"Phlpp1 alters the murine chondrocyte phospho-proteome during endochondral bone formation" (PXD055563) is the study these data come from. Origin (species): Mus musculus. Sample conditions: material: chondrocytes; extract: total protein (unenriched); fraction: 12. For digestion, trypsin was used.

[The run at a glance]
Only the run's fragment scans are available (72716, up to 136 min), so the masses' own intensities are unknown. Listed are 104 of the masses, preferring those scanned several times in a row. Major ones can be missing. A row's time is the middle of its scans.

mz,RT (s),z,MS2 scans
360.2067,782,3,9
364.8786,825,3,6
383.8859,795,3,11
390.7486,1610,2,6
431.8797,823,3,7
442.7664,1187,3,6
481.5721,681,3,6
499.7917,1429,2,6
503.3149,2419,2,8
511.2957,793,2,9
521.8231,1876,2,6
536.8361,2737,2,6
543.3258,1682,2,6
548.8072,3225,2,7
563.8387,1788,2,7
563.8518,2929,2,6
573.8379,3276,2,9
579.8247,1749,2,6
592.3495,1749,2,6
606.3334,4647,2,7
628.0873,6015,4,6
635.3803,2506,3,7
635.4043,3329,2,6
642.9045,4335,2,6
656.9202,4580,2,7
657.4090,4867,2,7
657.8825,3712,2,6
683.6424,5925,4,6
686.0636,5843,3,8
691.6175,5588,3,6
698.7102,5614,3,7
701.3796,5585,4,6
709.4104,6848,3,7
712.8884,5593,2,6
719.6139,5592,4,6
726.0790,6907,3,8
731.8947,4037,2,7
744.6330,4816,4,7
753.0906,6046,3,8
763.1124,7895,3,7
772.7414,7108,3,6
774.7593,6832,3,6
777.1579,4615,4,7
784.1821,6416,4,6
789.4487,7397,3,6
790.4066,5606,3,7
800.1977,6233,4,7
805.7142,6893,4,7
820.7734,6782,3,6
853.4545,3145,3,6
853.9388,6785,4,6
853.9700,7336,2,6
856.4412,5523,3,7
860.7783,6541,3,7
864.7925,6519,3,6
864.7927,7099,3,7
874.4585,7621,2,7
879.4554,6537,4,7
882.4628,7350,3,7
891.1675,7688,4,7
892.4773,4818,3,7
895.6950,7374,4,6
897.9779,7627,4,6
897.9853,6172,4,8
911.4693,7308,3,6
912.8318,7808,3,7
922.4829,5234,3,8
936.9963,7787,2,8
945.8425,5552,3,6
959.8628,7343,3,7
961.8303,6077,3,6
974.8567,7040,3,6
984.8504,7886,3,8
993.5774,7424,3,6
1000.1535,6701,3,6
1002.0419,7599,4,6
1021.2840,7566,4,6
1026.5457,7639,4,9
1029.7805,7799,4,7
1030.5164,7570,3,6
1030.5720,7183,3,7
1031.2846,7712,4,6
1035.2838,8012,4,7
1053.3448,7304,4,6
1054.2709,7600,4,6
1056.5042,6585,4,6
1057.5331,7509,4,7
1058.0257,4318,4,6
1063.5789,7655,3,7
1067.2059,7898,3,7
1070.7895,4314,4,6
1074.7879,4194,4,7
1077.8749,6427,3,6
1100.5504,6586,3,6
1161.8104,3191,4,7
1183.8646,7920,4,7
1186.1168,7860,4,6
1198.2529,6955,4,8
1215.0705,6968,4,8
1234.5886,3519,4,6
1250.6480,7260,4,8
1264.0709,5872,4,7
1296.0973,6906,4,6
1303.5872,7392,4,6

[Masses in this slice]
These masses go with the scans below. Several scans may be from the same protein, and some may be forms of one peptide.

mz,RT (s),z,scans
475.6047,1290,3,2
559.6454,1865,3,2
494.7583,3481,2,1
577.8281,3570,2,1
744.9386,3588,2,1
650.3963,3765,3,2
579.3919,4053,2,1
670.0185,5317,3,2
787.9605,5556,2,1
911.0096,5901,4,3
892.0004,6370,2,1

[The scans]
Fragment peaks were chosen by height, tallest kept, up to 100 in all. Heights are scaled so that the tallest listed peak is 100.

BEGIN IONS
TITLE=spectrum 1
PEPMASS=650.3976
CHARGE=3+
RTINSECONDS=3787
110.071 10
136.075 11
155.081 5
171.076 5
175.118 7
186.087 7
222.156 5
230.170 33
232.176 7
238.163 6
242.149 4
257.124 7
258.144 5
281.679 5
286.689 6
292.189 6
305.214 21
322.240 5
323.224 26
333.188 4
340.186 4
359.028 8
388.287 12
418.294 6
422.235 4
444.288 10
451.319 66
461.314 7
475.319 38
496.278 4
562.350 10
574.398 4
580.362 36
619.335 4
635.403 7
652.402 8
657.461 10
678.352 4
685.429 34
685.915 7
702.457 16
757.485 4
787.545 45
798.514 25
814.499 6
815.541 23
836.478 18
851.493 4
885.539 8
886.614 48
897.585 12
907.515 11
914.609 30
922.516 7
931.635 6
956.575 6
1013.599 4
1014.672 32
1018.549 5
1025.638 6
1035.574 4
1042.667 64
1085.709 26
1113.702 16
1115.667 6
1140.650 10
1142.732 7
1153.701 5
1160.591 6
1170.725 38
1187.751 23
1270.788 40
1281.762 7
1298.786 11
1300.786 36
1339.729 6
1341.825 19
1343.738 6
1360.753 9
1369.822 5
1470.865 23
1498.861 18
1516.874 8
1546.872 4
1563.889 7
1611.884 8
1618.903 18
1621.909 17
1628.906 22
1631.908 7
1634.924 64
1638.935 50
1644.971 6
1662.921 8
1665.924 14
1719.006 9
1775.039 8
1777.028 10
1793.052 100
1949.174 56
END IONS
Putative peptide: [TMTpro]-RLQLVQAGQAEK[TMTpro]
Probability: 99%
Runners-up: -
From: Phenylalanine--tRNA ligase alpha subunit (Farsa, Q8C0C7)
Peak assignments:
  451.319 y1 +K[TMTpro]
  580.362 y2 +E
  836.478 y5 +GQA
  907.515 y6 +A
  1035.574 y7 +Q
  461.314 b1 +[TMTpro]-R
  574.398 b2 +L
  702.457 b3 +Q
  815.541 b4 +L
  914.609 b5 +V
  1042.667 b6 +Q
  1113.702 b7 +A
  1170.725 b8 +G
  1298.786 b9 +Q
  1369.822 b10 +A
  1498.861 b11 +E
  562.350 y2-H2O
  281.679 y2-H2O(2+)
  1018.549 y7-NH3
  1470.865 y11-H2O
  685.429 b3-NH3
  798.514 b4-NH3
  897.585 b5-NH3
  1025.638 b6-NH3
  1153.701 b8-NH3
  1281.762 b9-NH3
  787.545 a4
  886.614 a5
  1014.672 a6
  1085.709 a7
  1142.732 a8
  1270.788 a9
  1341.825 a10
  1949.174 prec
  257.124 QAG internal
  305.214 intact tag

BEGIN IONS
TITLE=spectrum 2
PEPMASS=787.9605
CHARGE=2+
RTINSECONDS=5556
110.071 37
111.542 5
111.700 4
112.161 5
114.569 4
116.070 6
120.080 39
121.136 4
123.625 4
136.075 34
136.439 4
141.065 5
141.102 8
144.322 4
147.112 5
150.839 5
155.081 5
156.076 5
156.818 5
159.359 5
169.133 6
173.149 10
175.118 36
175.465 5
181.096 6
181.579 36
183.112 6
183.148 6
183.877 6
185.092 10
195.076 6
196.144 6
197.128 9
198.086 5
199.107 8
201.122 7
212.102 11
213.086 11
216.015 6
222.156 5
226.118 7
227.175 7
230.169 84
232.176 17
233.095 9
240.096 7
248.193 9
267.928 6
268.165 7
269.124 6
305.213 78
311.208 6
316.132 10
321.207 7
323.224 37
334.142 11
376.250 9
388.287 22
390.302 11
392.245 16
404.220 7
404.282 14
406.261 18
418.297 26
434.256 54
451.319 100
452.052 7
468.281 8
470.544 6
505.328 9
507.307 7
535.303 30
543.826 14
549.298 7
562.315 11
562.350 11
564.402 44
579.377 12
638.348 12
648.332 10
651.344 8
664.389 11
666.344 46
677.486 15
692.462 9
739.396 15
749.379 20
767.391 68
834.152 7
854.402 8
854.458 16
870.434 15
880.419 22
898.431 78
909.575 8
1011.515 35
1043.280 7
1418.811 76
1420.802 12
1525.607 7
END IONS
Putative peptide: [TMTpro]-ETMTMILK[TMTpro]
Probability: 99%
Runners-up: -
From: Ribosomal protein S6 kinase alpha-3 (Rps6ka3, P18654)
Peak assignments:
  451.319 y1 +K[TMTpro]
  564.402 y2 +L
  677.486 y3 +I
  909.575 y5 +TM
  434.256 b1 +[TMTpro]-E
  535.303 b2 +T
  666.344 b3 +M
  767.391 b4 +T
  898.431 b5 +M
  1011.515 b6 +I
  648.332 b3-H2O
  749.379 b4-H2O
  880.419 b5-H2O
  406.261 a1
  507.307 a2
  638.348 a3
  739.396 a4
  870.434 a5
  316.132 TMT-H2O internal
  334.142 TMT internal
  305.213 intact tag

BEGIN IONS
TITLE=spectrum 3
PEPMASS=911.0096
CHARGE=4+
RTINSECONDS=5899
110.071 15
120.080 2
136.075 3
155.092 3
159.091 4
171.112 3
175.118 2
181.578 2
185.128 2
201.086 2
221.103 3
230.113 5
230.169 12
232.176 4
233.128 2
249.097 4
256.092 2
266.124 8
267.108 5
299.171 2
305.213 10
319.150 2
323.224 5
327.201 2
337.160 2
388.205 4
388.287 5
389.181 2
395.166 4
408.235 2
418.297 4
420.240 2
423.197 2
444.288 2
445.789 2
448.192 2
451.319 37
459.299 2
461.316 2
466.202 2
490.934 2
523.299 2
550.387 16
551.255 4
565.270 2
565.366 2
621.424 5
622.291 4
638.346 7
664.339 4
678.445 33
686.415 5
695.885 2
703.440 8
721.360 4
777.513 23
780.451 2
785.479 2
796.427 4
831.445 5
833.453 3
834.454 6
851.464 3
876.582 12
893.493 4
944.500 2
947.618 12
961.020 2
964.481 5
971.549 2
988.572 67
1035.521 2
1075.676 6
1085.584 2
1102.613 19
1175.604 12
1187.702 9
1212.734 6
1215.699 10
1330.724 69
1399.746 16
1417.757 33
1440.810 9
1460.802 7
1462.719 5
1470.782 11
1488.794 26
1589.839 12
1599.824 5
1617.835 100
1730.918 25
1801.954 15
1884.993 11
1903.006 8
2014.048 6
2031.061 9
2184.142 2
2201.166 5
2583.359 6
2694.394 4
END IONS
Putative peptide: [TMTpro]-RLEVADGGLDSAELATQLGVEHQAVVGAVK[TMTpro]
Probability: 99%
Runners-up: -
From: Phenylalanine--tRNA ligase alpha subunit (Farsa, Q8C0C7)
Peak assignments:
  451.319 y1 +K[TMTpro]
  550.387 y2 +V
  621.424 y3 +A
  678.445 y4 +G
  777.513 y5 +V
  876.582 y6 +V
  947.618 y7 +A
  1075.676 y8 +Q
  1212.734 y9 +H
  461.316 b1 +[TMTpro]-R
  703.440 b3 +LE
  988.572 b6 +VAD
  523.299 b7(2+) +G
  1102.613 b8 +G
  1215.699 b9 +L
  1330.724 b10 +D
  1417.757 b11 +S
  1488.794 b12 +A
  1617.835 b13 +E
  1730.918 b14 +L
  1801.954 b15 +A
  1903.006 b16 +T
  2031.061 b17 +Q
  2201.166 b19 +LG
  2694.394 b23
  686.415 b3-NH3
  785.479 b4-NH3
  971.549 b6-NH3
  1085.584 b8-NH3
  1399.746 b11-H2O
  1470.782 b12-H2O
  1599.824 b13-H2O
  1884.993 b16-H2O
  2014.048 b17-NH3
  2184.142 b19-NH3
  1187.702 a9
  1460.802 a12
  1589.839 a13
  171.112 VA internal
  185.128 LA internal
  201.086 AE internal
  230.113 TQ internal
  249.097 EH-H2O internal
  266.124 HQ internal
  267.108 EH internal
  299.171 QLG internal
  327.201 AVVG internal
  337.160 HQA internal
  395.166 EHQ internal
  423.197 GVEH internal
  466.202 EHQA internal
  110.071 H immonium
  305.213 intact tag

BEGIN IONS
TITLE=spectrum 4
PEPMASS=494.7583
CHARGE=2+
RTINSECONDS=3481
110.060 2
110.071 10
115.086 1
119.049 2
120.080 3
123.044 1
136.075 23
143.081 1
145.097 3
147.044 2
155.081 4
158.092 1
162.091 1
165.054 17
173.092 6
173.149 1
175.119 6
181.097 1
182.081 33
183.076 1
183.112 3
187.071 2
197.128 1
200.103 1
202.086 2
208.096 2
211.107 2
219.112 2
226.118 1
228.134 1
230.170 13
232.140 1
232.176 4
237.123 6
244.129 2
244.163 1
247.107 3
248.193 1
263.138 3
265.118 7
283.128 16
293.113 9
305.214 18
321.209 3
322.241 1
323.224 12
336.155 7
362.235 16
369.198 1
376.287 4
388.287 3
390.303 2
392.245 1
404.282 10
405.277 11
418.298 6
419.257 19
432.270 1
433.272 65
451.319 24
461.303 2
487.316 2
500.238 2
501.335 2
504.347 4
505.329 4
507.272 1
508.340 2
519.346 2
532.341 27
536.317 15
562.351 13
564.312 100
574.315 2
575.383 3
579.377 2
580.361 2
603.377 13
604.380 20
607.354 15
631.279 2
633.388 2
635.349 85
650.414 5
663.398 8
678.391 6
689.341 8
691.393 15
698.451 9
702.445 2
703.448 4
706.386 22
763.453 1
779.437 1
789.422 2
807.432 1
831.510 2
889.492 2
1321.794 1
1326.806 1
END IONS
Putative peptide: [TMTpro]-GAMAATY
Probability: 98%
Runners-up: -
From: Ribosomal protein S6 kinase alpha-3 (Rps6ka3, P18654) (or a close relative)
Peak assignments:
  182.081 y1 +Y
  283.128 y2 +T
  362.235 b1 +[TMTpro]-G
  433.272 b2 +A
  564.312 b3 +M
  635.349 b4 +A
  706.386 b5 +A
  807.432 b6 +T
  265.118 y2-H2O
  336.155 y3-H2O
  789.422 b6-H2O
  405.277 a2
  536.317 a3
  607.354 a4
  678.391 a5
  779.437 a6
  115.086 AA-CO internal
  143.081 AA internal
  145.097 AT-CO internal
  155.081 AT-H2O internal
  173.092 AT internal
  226.118 AAT-H2O internal
  244.129 AAT internal
  136.075 Y immonium
  305.214 intact tag

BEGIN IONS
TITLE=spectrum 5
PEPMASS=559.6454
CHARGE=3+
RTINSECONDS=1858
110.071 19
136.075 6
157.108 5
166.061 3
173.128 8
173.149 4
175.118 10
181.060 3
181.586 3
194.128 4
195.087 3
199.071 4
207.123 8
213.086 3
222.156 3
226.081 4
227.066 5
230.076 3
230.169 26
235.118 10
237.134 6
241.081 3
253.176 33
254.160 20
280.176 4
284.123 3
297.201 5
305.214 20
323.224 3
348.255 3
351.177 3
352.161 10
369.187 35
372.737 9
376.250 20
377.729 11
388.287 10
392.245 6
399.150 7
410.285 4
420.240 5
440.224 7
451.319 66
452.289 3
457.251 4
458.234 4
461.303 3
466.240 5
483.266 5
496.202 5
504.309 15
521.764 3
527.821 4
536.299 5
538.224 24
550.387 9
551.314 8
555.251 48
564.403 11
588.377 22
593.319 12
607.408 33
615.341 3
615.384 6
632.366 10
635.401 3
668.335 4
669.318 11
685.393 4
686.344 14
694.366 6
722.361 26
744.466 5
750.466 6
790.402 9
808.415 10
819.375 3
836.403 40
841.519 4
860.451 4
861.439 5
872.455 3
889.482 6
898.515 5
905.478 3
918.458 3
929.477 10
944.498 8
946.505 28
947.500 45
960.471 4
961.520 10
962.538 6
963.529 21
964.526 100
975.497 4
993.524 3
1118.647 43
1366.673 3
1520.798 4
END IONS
Putative peptide: [TMTpro]-SSGGENPHGVK[TMTpro]
Probability: 99%
Runners-up: -
From: Prolyl 3-hydroxylase 2 (P3h2, Q8CG71)
Peak assignments:
  451.319 y1 +K[TMTpro]
  550.387 y2 +V
  607.408 y3 +G
  744.466 y4 +H
  372.737 y4(2+)
  841.519 y5 +P
  392.245 b1 +[TMTpro]-S
  536.299 b3 +SG
  593.319 b4 +G
  722.361 b5 +E
  836.403 b6 +N
  819.375 b6-NH3
  694.366 a5
  808.415 a6
  110.071 H immonium
  305.214 intact tag

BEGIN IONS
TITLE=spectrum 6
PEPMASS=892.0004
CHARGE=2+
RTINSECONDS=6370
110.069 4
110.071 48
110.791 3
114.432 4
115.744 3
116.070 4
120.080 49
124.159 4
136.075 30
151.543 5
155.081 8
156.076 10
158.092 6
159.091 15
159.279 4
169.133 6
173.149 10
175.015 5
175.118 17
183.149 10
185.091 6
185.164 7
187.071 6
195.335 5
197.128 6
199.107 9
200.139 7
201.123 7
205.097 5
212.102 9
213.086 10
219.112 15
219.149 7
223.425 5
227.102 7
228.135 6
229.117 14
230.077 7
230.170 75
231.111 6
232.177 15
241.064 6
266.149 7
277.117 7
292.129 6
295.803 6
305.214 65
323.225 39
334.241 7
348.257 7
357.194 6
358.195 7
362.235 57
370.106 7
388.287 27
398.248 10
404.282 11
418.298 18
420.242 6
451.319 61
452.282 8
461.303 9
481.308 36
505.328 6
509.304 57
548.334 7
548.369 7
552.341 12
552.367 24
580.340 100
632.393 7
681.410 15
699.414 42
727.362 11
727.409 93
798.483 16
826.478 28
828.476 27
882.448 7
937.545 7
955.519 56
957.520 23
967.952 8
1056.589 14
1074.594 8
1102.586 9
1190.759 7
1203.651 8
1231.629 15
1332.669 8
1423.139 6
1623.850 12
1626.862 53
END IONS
Putative peptide: [TMTpro]-GFAFVEFETK[TMTpro]
Probability: 99%
Runners-up: -
From: La-related protein 7 (Larp7, Q05CL8)
Peak assignments:
  451.319 y1 +K[TMTpro]
  552.367 y2 +T
  681.410 y3 +E
  828.476 y4 +F
  957.520 y5 +E
  1056.589 y6 +V
  1203.651 y7 +F
  362.235 b1 +[TMTpro]-G
  509.304 b2 +F
  580.340 b3 +A
  727.409 b4 +F
  826.478 b5 +V
  955.519 b6 +E
  1102.586 b7 +F
  1231.629 b8 +E
  1332.669 b9 +T
  334.241 a1
  481.308 a2
  552.341 a3
  699.414 a4
  798.483 a5
  1074.594 a7
  201.123 VE-CO internal
  219.112 FA internal
  229.117 VE internal
  277.117 EF internal
  120.080 F immonium
  305.214 intact tag

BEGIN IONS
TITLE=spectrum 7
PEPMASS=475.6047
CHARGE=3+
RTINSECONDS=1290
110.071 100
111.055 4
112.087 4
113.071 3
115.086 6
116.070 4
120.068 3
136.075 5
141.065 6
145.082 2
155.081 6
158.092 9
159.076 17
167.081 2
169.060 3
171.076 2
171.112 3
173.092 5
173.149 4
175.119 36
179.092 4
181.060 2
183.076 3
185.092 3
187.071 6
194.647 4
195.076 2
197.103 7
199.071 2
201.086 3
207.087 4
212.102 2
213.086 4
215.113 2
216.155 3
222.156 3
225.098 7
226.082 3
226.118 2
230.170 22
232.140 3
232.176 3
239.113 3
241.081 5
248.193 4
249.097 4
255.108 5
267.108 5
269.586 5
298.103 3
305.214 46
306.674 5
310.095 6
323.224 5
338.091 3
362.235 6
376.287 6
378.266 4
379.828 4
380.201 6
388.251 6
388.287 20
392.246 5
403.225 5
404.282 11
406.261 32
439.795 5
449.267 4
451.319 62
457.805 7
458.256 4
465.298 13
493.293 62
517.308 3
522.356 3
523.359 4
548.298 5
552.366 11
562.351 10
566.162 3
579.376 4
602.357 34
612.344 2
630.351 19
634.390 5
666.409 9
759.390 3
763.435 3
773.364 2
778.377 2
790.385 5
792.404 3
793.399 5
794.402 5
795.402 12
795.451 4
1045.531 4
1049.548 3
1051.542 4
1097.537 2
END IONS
Putative peptide: [TMTpro]-TSHENTK[TMTpro]
Probability: 98%
Runners-up: -
From: Zinc finger protein 280D (Znf280d, Q68FE8)
Peak assignments:
  451.319 y1 +K[TMTpro]
  552.366 y2 +T
  666.409 y3 +N
  795.451 y4 +E
  406.261 b1 +[TMTpro]-T
  493.293 b2 +S
  630.351 b3 +H
  759.390 b4 +E
  380.201 b4(2+)
  612.344 b3-H2O
  306.674 b3-H2O(2+)
  378.266 a1
  465.298 a2
  602.357 a3
  197.103 SH-CO internal
  207.087 SH-H2O internal
  225.098 SH internal
  239.113 HE-CO internal
  249.097 HE-H2O internal
  267.108 HE internal
  110.071 H immonium
  305.214 intact tag

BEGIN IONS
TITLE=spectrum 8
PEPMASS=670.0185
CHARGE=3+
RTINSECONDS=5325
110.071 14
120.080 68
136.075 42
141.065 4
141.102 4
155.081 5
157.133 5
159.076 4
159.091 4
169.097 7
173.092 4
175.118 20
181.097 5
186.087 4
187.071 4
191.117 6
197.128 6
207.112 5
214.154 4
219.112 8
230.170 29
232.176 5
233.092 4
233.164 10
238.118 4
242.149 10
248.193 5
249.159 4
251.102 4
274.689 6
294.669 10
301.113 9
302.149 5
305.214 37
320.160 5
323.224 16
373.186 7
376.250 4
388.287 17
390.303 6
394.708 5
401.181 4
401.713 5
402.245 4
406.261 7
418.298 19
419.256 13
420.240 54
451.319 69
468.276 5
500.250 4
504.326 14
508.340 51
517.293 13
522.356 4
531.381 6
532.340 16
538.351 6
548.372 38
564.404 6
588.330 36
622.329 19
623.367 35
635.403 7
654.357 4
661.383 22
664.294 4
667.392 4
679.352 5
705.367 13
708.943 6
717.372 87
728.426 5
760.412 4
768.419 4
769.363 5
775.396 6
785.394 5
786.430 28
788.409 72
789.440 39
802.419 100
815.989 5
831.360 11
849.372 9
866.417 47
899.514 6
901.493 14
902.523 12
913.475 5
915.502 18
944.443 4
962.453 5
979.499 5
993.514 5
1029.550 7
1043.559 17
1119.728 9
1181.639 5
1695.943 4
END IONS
Putative peptide: [TMTpro]-DPAEALQLPM[Oxidation]GYVQR
Probability: 99%
Runners-up: -
From: Phenylalanine--tRNA ligase alpha subunit (Farsa, Q8C0C7)
Peak assignments:
  175.118 y1 +R
  402.245 y3 +VQ
  622.329 y5 +GY
  769.363 y6 +M[Oxidation]
  866.417 y7 +P
  979.499 y8 +L
  420.240 b1 +[TMTpro]-D
  517.293 b2 +P
  588.330 b3 +A
  717.372 b4 +E
  788.409 b5 +A
  901.493 b6 +L
  1029.550 b7 +Q
  705.367 y6-CH4SO
  802.419 y7-CH4SO
  915.502 y8-CH4SO
  1043.559 y9-CH4SO
  760.412 a5
  320.160 GYV internal
  136.075 Y immonium
  305.214 intact tag

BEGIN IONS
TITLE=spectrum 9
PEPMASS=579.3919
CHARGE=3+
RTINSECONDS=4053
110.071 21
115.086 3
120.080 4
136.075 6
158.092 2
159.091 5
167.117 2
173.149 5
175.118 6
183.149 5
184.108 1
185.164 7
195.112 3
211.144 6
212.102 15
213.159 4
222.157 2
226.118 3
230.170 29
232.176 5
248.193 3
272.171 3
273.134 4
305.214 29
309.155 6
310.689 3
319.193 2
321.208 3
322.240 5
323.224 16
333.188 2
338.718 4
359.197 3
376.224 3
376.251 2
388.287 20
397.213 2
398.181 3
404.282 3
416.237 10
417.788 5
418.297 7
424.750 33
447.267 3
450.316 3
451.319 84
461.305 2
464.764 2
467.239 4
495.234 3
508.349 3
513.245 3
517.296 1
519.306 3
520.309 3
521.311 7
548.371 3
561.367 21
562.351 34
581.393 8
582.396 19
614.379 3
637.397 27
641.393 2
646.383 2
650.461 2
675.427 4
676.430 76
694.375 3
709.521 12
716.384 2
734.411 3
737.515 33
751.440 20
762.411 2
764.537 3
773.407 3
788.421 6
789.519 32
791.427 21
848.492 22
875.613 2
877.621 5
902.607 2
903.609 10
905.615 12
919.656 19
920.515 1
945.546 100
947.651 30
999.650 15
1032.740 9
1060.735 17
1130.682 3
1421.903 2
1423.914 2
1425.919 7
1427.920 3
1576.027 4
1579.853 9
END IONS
Putative peptide: [TMTpro]-K[TMTpro]PIIPQK[TMTpro]
Probability: 95%
Runners-up: -
From: Protein polybromo-1 (Pbrm1, Q8BSQ9)
Peak assignments:
  451.319 y1 +K[TMTpro]
  676.430 y3 +PQ
  338.718 y3(2+)
  789.519 y4 +I
  999.650 y6 +PI
  737.515 b1 +[TMTpro]-K[TMTpro]
  417.788 b2(2+) +P
  947.651 b3 +I
  1060.735 b4 +I
  561.367 y2-H2O
  562.351 y2-NH3
  709.521 a1
  919.656 a3
  1032.740 a4
  305.214 intact tag

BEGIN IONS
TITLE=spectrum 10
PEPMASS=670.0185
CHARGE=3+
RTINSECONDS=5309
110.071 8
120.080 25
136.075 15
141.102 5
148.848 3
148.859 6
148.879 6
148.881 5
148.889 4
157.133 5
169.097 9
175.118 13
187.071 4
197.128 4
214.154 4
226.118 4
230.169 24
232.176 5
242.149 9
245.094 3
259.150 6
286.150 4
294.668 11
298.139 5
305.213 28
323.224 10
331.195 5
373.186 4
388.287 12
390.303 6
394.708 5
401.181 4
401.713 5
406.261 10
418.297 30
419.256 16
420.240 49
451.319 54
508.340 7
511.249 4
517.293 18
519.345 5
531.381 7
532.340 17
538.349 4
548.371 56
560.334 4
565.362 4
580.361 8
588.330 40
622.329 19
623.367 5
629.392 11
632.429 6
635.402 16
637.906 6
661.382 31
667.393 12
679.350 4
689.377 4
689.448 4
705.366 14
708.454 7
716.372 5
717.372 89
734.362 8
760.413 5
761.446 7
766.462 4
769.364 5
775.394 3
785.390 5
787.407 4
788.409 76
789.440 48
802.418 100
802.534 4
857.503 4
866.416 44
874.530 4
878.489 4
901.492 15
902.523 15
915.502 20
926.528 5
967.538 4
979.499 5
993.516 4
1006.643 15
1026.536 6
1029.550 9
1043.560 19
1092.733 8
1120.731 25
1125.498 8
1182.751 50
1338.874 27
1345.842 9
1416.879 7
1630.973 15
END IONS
Same precursor as scan 8 and at about the same time. Shared peaks include scan 8's b5, b6, b7, y1, y5, y6, y7 and y8.
Putative peptide: [TMTpro]-DPAEALQLPM[Oxidation]GYVQR
Probability: 99%
Runners-up: -
From: Phenylalanine--tRNA ligase alpha subunit (Farsa, Q8C0C7)
Peak assignments:
  175.118 y1 +R
  622.329 y5
  769.364 y6 +M[Oxidation]
  866.416 y7 +P
  979.499 y8 +L
  420.240 b1 +[TMTpro]-D
  517.293 b2 +P
  588.330 b3 +A
  717.372 b4 +E
  788.409 b5 +A
  901.492 b6 +L
  1029.550 b7 +Q
  286.150 y2-NH3
  705.366 y6-CH4SO
  802.418 y7-CH4SO
  915.502 y8-CH4SO
  1043.560 y9-CH4SO
  560.334 a3
  689.377 a4
  760.413 a5
  298.139 PAE internal
  136.075 Y immonium
  305.213 intact tag

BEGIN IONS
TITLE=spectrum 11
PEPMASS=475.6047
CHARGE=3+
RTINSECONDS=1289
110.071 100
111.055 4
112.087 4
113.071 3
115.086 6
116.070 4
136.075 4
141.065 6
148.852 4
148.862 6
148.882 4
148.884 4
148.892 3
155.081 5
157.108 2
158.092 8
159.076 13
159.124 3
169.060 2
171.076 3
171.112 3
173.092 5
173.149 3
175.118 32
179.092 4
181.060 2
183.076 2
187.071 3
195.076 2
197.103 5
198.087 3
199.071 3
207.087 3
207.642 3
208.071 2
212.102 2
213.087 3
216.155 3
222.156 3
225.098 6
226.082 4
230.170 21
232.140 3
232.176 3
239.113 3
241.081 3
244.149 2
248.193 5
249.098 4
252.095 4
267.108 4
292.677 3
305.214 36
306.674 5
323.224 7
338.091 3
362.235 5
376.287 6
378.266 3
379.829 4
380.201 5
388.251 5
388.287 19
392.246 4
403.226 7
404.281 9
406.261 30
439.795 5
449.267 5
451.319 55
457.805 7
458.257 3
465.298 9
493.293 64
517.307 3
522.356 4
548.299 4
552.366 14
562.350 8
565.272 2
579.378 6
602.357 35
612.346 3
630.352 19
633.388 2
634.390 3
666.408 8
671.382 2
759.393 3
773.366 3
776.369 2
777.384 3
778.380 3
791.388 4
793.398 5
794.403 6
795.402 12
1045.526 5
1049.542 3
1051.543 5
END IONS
The same precursor as scan 7 and at about the same time. Shared peaks include that scan's b1, b2, b3, b4, b4(2+), y1, y2 and y3.
Putative peptide: [TMTpro]-TSHENTK[TMTpro]
Probability: 95%
Runners-up: -
From: Zinc finger protein 280D (Znf280d, Q68FE8)
Peak assignments:
  451.319 y1 +K[TMTpro]
  552.366 y2 +T
  666.408 y3 +N
  406.261 b1 +[TMTpro]-T
  493.293 b2 +S
  630.352 b3 +H
  759.393 b4 +E
  380.201 b4(2+)
  612.346 b3-H2O
  306.674 b3-H2O(2+)
  378.266 a1
  465.298 a2
  602.357 a3
  197.103 SH-CO internal
  207.087 SH-H2O internal
  225.098 SH internal
  239.113 HE-CO internal
  249.098 HE-H2O internal
  267.108 HE internal
  110.071 H immonium
  305.214 intact tag

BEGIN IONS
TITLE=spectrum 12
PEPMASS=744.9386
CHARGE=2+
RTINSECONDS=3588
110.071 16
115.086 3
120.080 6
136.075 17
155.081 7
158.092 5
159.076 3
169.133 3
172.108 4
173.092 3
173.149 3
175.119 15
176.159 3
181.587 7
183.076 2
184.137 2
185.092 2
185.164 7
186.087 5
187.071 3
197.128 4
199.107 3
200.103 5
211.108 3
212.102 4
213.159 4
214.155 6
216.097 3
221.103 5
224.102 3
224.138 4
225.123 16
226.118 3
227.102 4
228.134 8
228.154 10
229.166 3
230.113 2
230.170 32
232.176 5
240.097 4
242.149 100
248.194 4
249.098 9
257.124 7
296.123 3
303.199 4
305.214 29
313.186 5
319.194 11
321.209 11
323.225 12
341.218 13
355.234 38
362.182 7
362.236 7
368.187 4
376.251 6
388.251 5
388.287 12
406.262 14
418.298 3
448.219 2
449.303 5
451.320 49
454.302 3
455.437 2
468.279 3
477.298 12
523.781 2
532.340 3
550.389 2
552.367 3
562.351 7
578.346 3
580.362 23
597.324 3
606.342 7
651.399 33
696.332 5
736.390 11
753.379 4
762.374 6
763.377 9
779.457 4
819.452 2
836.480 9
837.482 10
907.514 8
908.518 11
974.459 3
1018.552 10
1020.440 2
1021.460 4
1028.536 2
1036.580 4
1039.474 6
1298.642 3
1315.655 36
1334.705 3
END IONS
Compared with scan 1, this peptide measures about 460.31 Da lighter. The peaks in common include scan 1's y1, y2, y5 and y6. Shifted by that mass: scan 1's b3 to 242.149 (b2 here), b4 to 355.234 (b3 here), b5 to 454.302 (b4 here).
Putative peptide: LQLVQAGQAEK[TMTpro]
Probability: 99%
Runners-up: -
From: Phenylalanine--tRNA ligase alpha subunit (Farsa, Q8C0C7)
Peak assignments:
  451.320 y1 +K[TMTpro]
  580.362 y2 +E
  651.399 y3 +A
  779.457 y4 +Q
  836.480 y5 +G
  907.514 y6 +A
  242.149 b2 +LQ
  355.234 b3 +L
  454.302 b4 +V
  562.351 y2-H2O
  819.452 y5-NH3
  1018.552 y7-NH3
  224.138 b2-H2O
  225.123 b2-NH3
  214.155 a2
  257.124 QAG internal
  341.218 QLV internal
  305.214 intact tag

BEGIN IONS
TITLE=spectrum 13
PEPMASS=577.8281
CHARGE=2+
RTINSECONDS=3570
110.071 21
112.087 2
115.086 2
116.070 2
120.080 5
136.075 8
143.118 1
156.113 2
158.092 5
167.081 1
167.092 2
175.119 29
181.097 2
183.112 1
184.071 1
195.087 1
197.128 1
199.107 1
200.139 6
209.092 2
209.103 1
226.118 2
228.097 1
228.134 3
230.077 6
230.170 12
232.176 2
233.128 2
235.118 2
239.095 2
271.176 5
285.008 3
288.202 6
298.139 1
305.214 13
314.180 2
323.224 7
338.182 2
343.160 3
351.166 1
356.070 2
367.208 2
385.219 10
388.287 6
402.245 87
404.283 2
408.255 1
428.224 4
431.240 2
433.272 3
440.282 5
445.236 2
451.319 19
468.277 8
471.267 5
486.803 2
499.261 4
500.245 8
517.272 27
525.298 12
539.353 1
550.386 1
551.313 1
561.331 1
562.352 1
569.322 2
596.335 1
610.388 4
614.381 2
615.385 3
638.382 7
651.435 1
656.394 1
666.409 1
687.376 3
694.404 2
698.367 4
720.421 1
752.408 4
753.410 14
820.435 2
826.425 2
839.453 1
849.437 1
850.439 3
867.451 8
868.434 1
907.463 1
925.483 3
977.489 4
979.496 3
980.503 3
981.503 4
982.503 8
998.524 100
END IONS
Putative peptide: [TMTpro]-YGIN[Deamidated]NIR
Probability: 99%
Runners-up: -
From: Phenylalanine--tRNA ligase alpha subunit (Farsa, Q8C0C7)
Peak assignments:
  175.119 y1 +R
  288.202 y2 +I
  402.245 y3 +N
  517.272 y4 +N[Deamidated]
  687.376 y6 +GI
  468.277 b1 +[TMTpro]-Y
  525.298 b2 +G
  638.382 b3 +I
  753.410 b4 +N[Deamidated]
  867.451 b5 +N
  158.092 y1-NH3
  271.176 y2-NH3
  385.219 y3-NH3
  499.261 y4-H2O
  500.245 y4-NH3
  849.437 b5-H2O
  440.282 a1
  610.388 a3
  839.453 a5
  200.139 NI-CO internal
  228.134 NI internal
  230.077 N[Deamidated]N internal
  343.160 IN[Deamidated]N internal
  112.087 R-NH3 immonium
  136.075 Y immonium
  305.214 intact tag

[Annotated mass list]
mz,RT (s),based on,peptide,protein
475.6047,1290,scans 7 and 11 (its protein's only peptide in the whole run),[TMTpro]-TSHENTK[TMTpro],Znf280d (rests on one peptide)
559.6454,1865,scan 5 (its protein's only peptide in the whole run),[TMTpro]-SSGGENPHGVK[TMTpro],P3h2 (rests on one peptide)
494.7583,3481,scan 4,[TMTpro]-GAMAATY,Rps6ka3 (or a close relative)
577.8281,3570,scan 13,[TMTpro]-YGIN[Deamidated]NIR,Farsa
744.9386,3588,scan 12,LQLVQAGQAEK[TMTpro],Farsa
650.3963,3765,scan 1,[TMTpro]-RLQLVQAGQAEK[TMTpro],Farsa
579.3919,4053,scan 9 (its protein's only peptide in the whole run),[TMTpro]-K[TMTpro]PIIPQK[TMTpro],Pbrm1 (rests on one peptide)
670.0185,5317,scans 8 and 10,[TMTpro]-DPAEALQLPM[Oxidation]GYVQR,Farsa
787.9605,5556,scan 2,[TMTpro]-ETMTMILK[TMTpro],Rps6ka3
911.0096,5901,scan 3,[TMTpro]-RLEVADGGLDSAELATQLGVEHQAVVGAVK[TMTpro],Farsa
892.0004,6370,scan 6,[TMTpro]-GFAFVEFETK[TMTpro],Larp7

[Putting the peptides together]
- Scans 1, 3, 8, 10, 12 and 13: 5 peptides of Phenylalanine--tRNA ligase alpha subunit (Farsa, Q8C0C7). These scans cover residues 13-42, 139-150, 281-295 and 469-475 of its 508 residues.
- Scans 2 and 4: 2 peptides of Ribosomal protein S6 kinase alpha-3 (Rps6ka3, P18654). These scans cover residues 275-282 and 701-707 of its 740 residues. 1 of the peptides could also come from a close relative.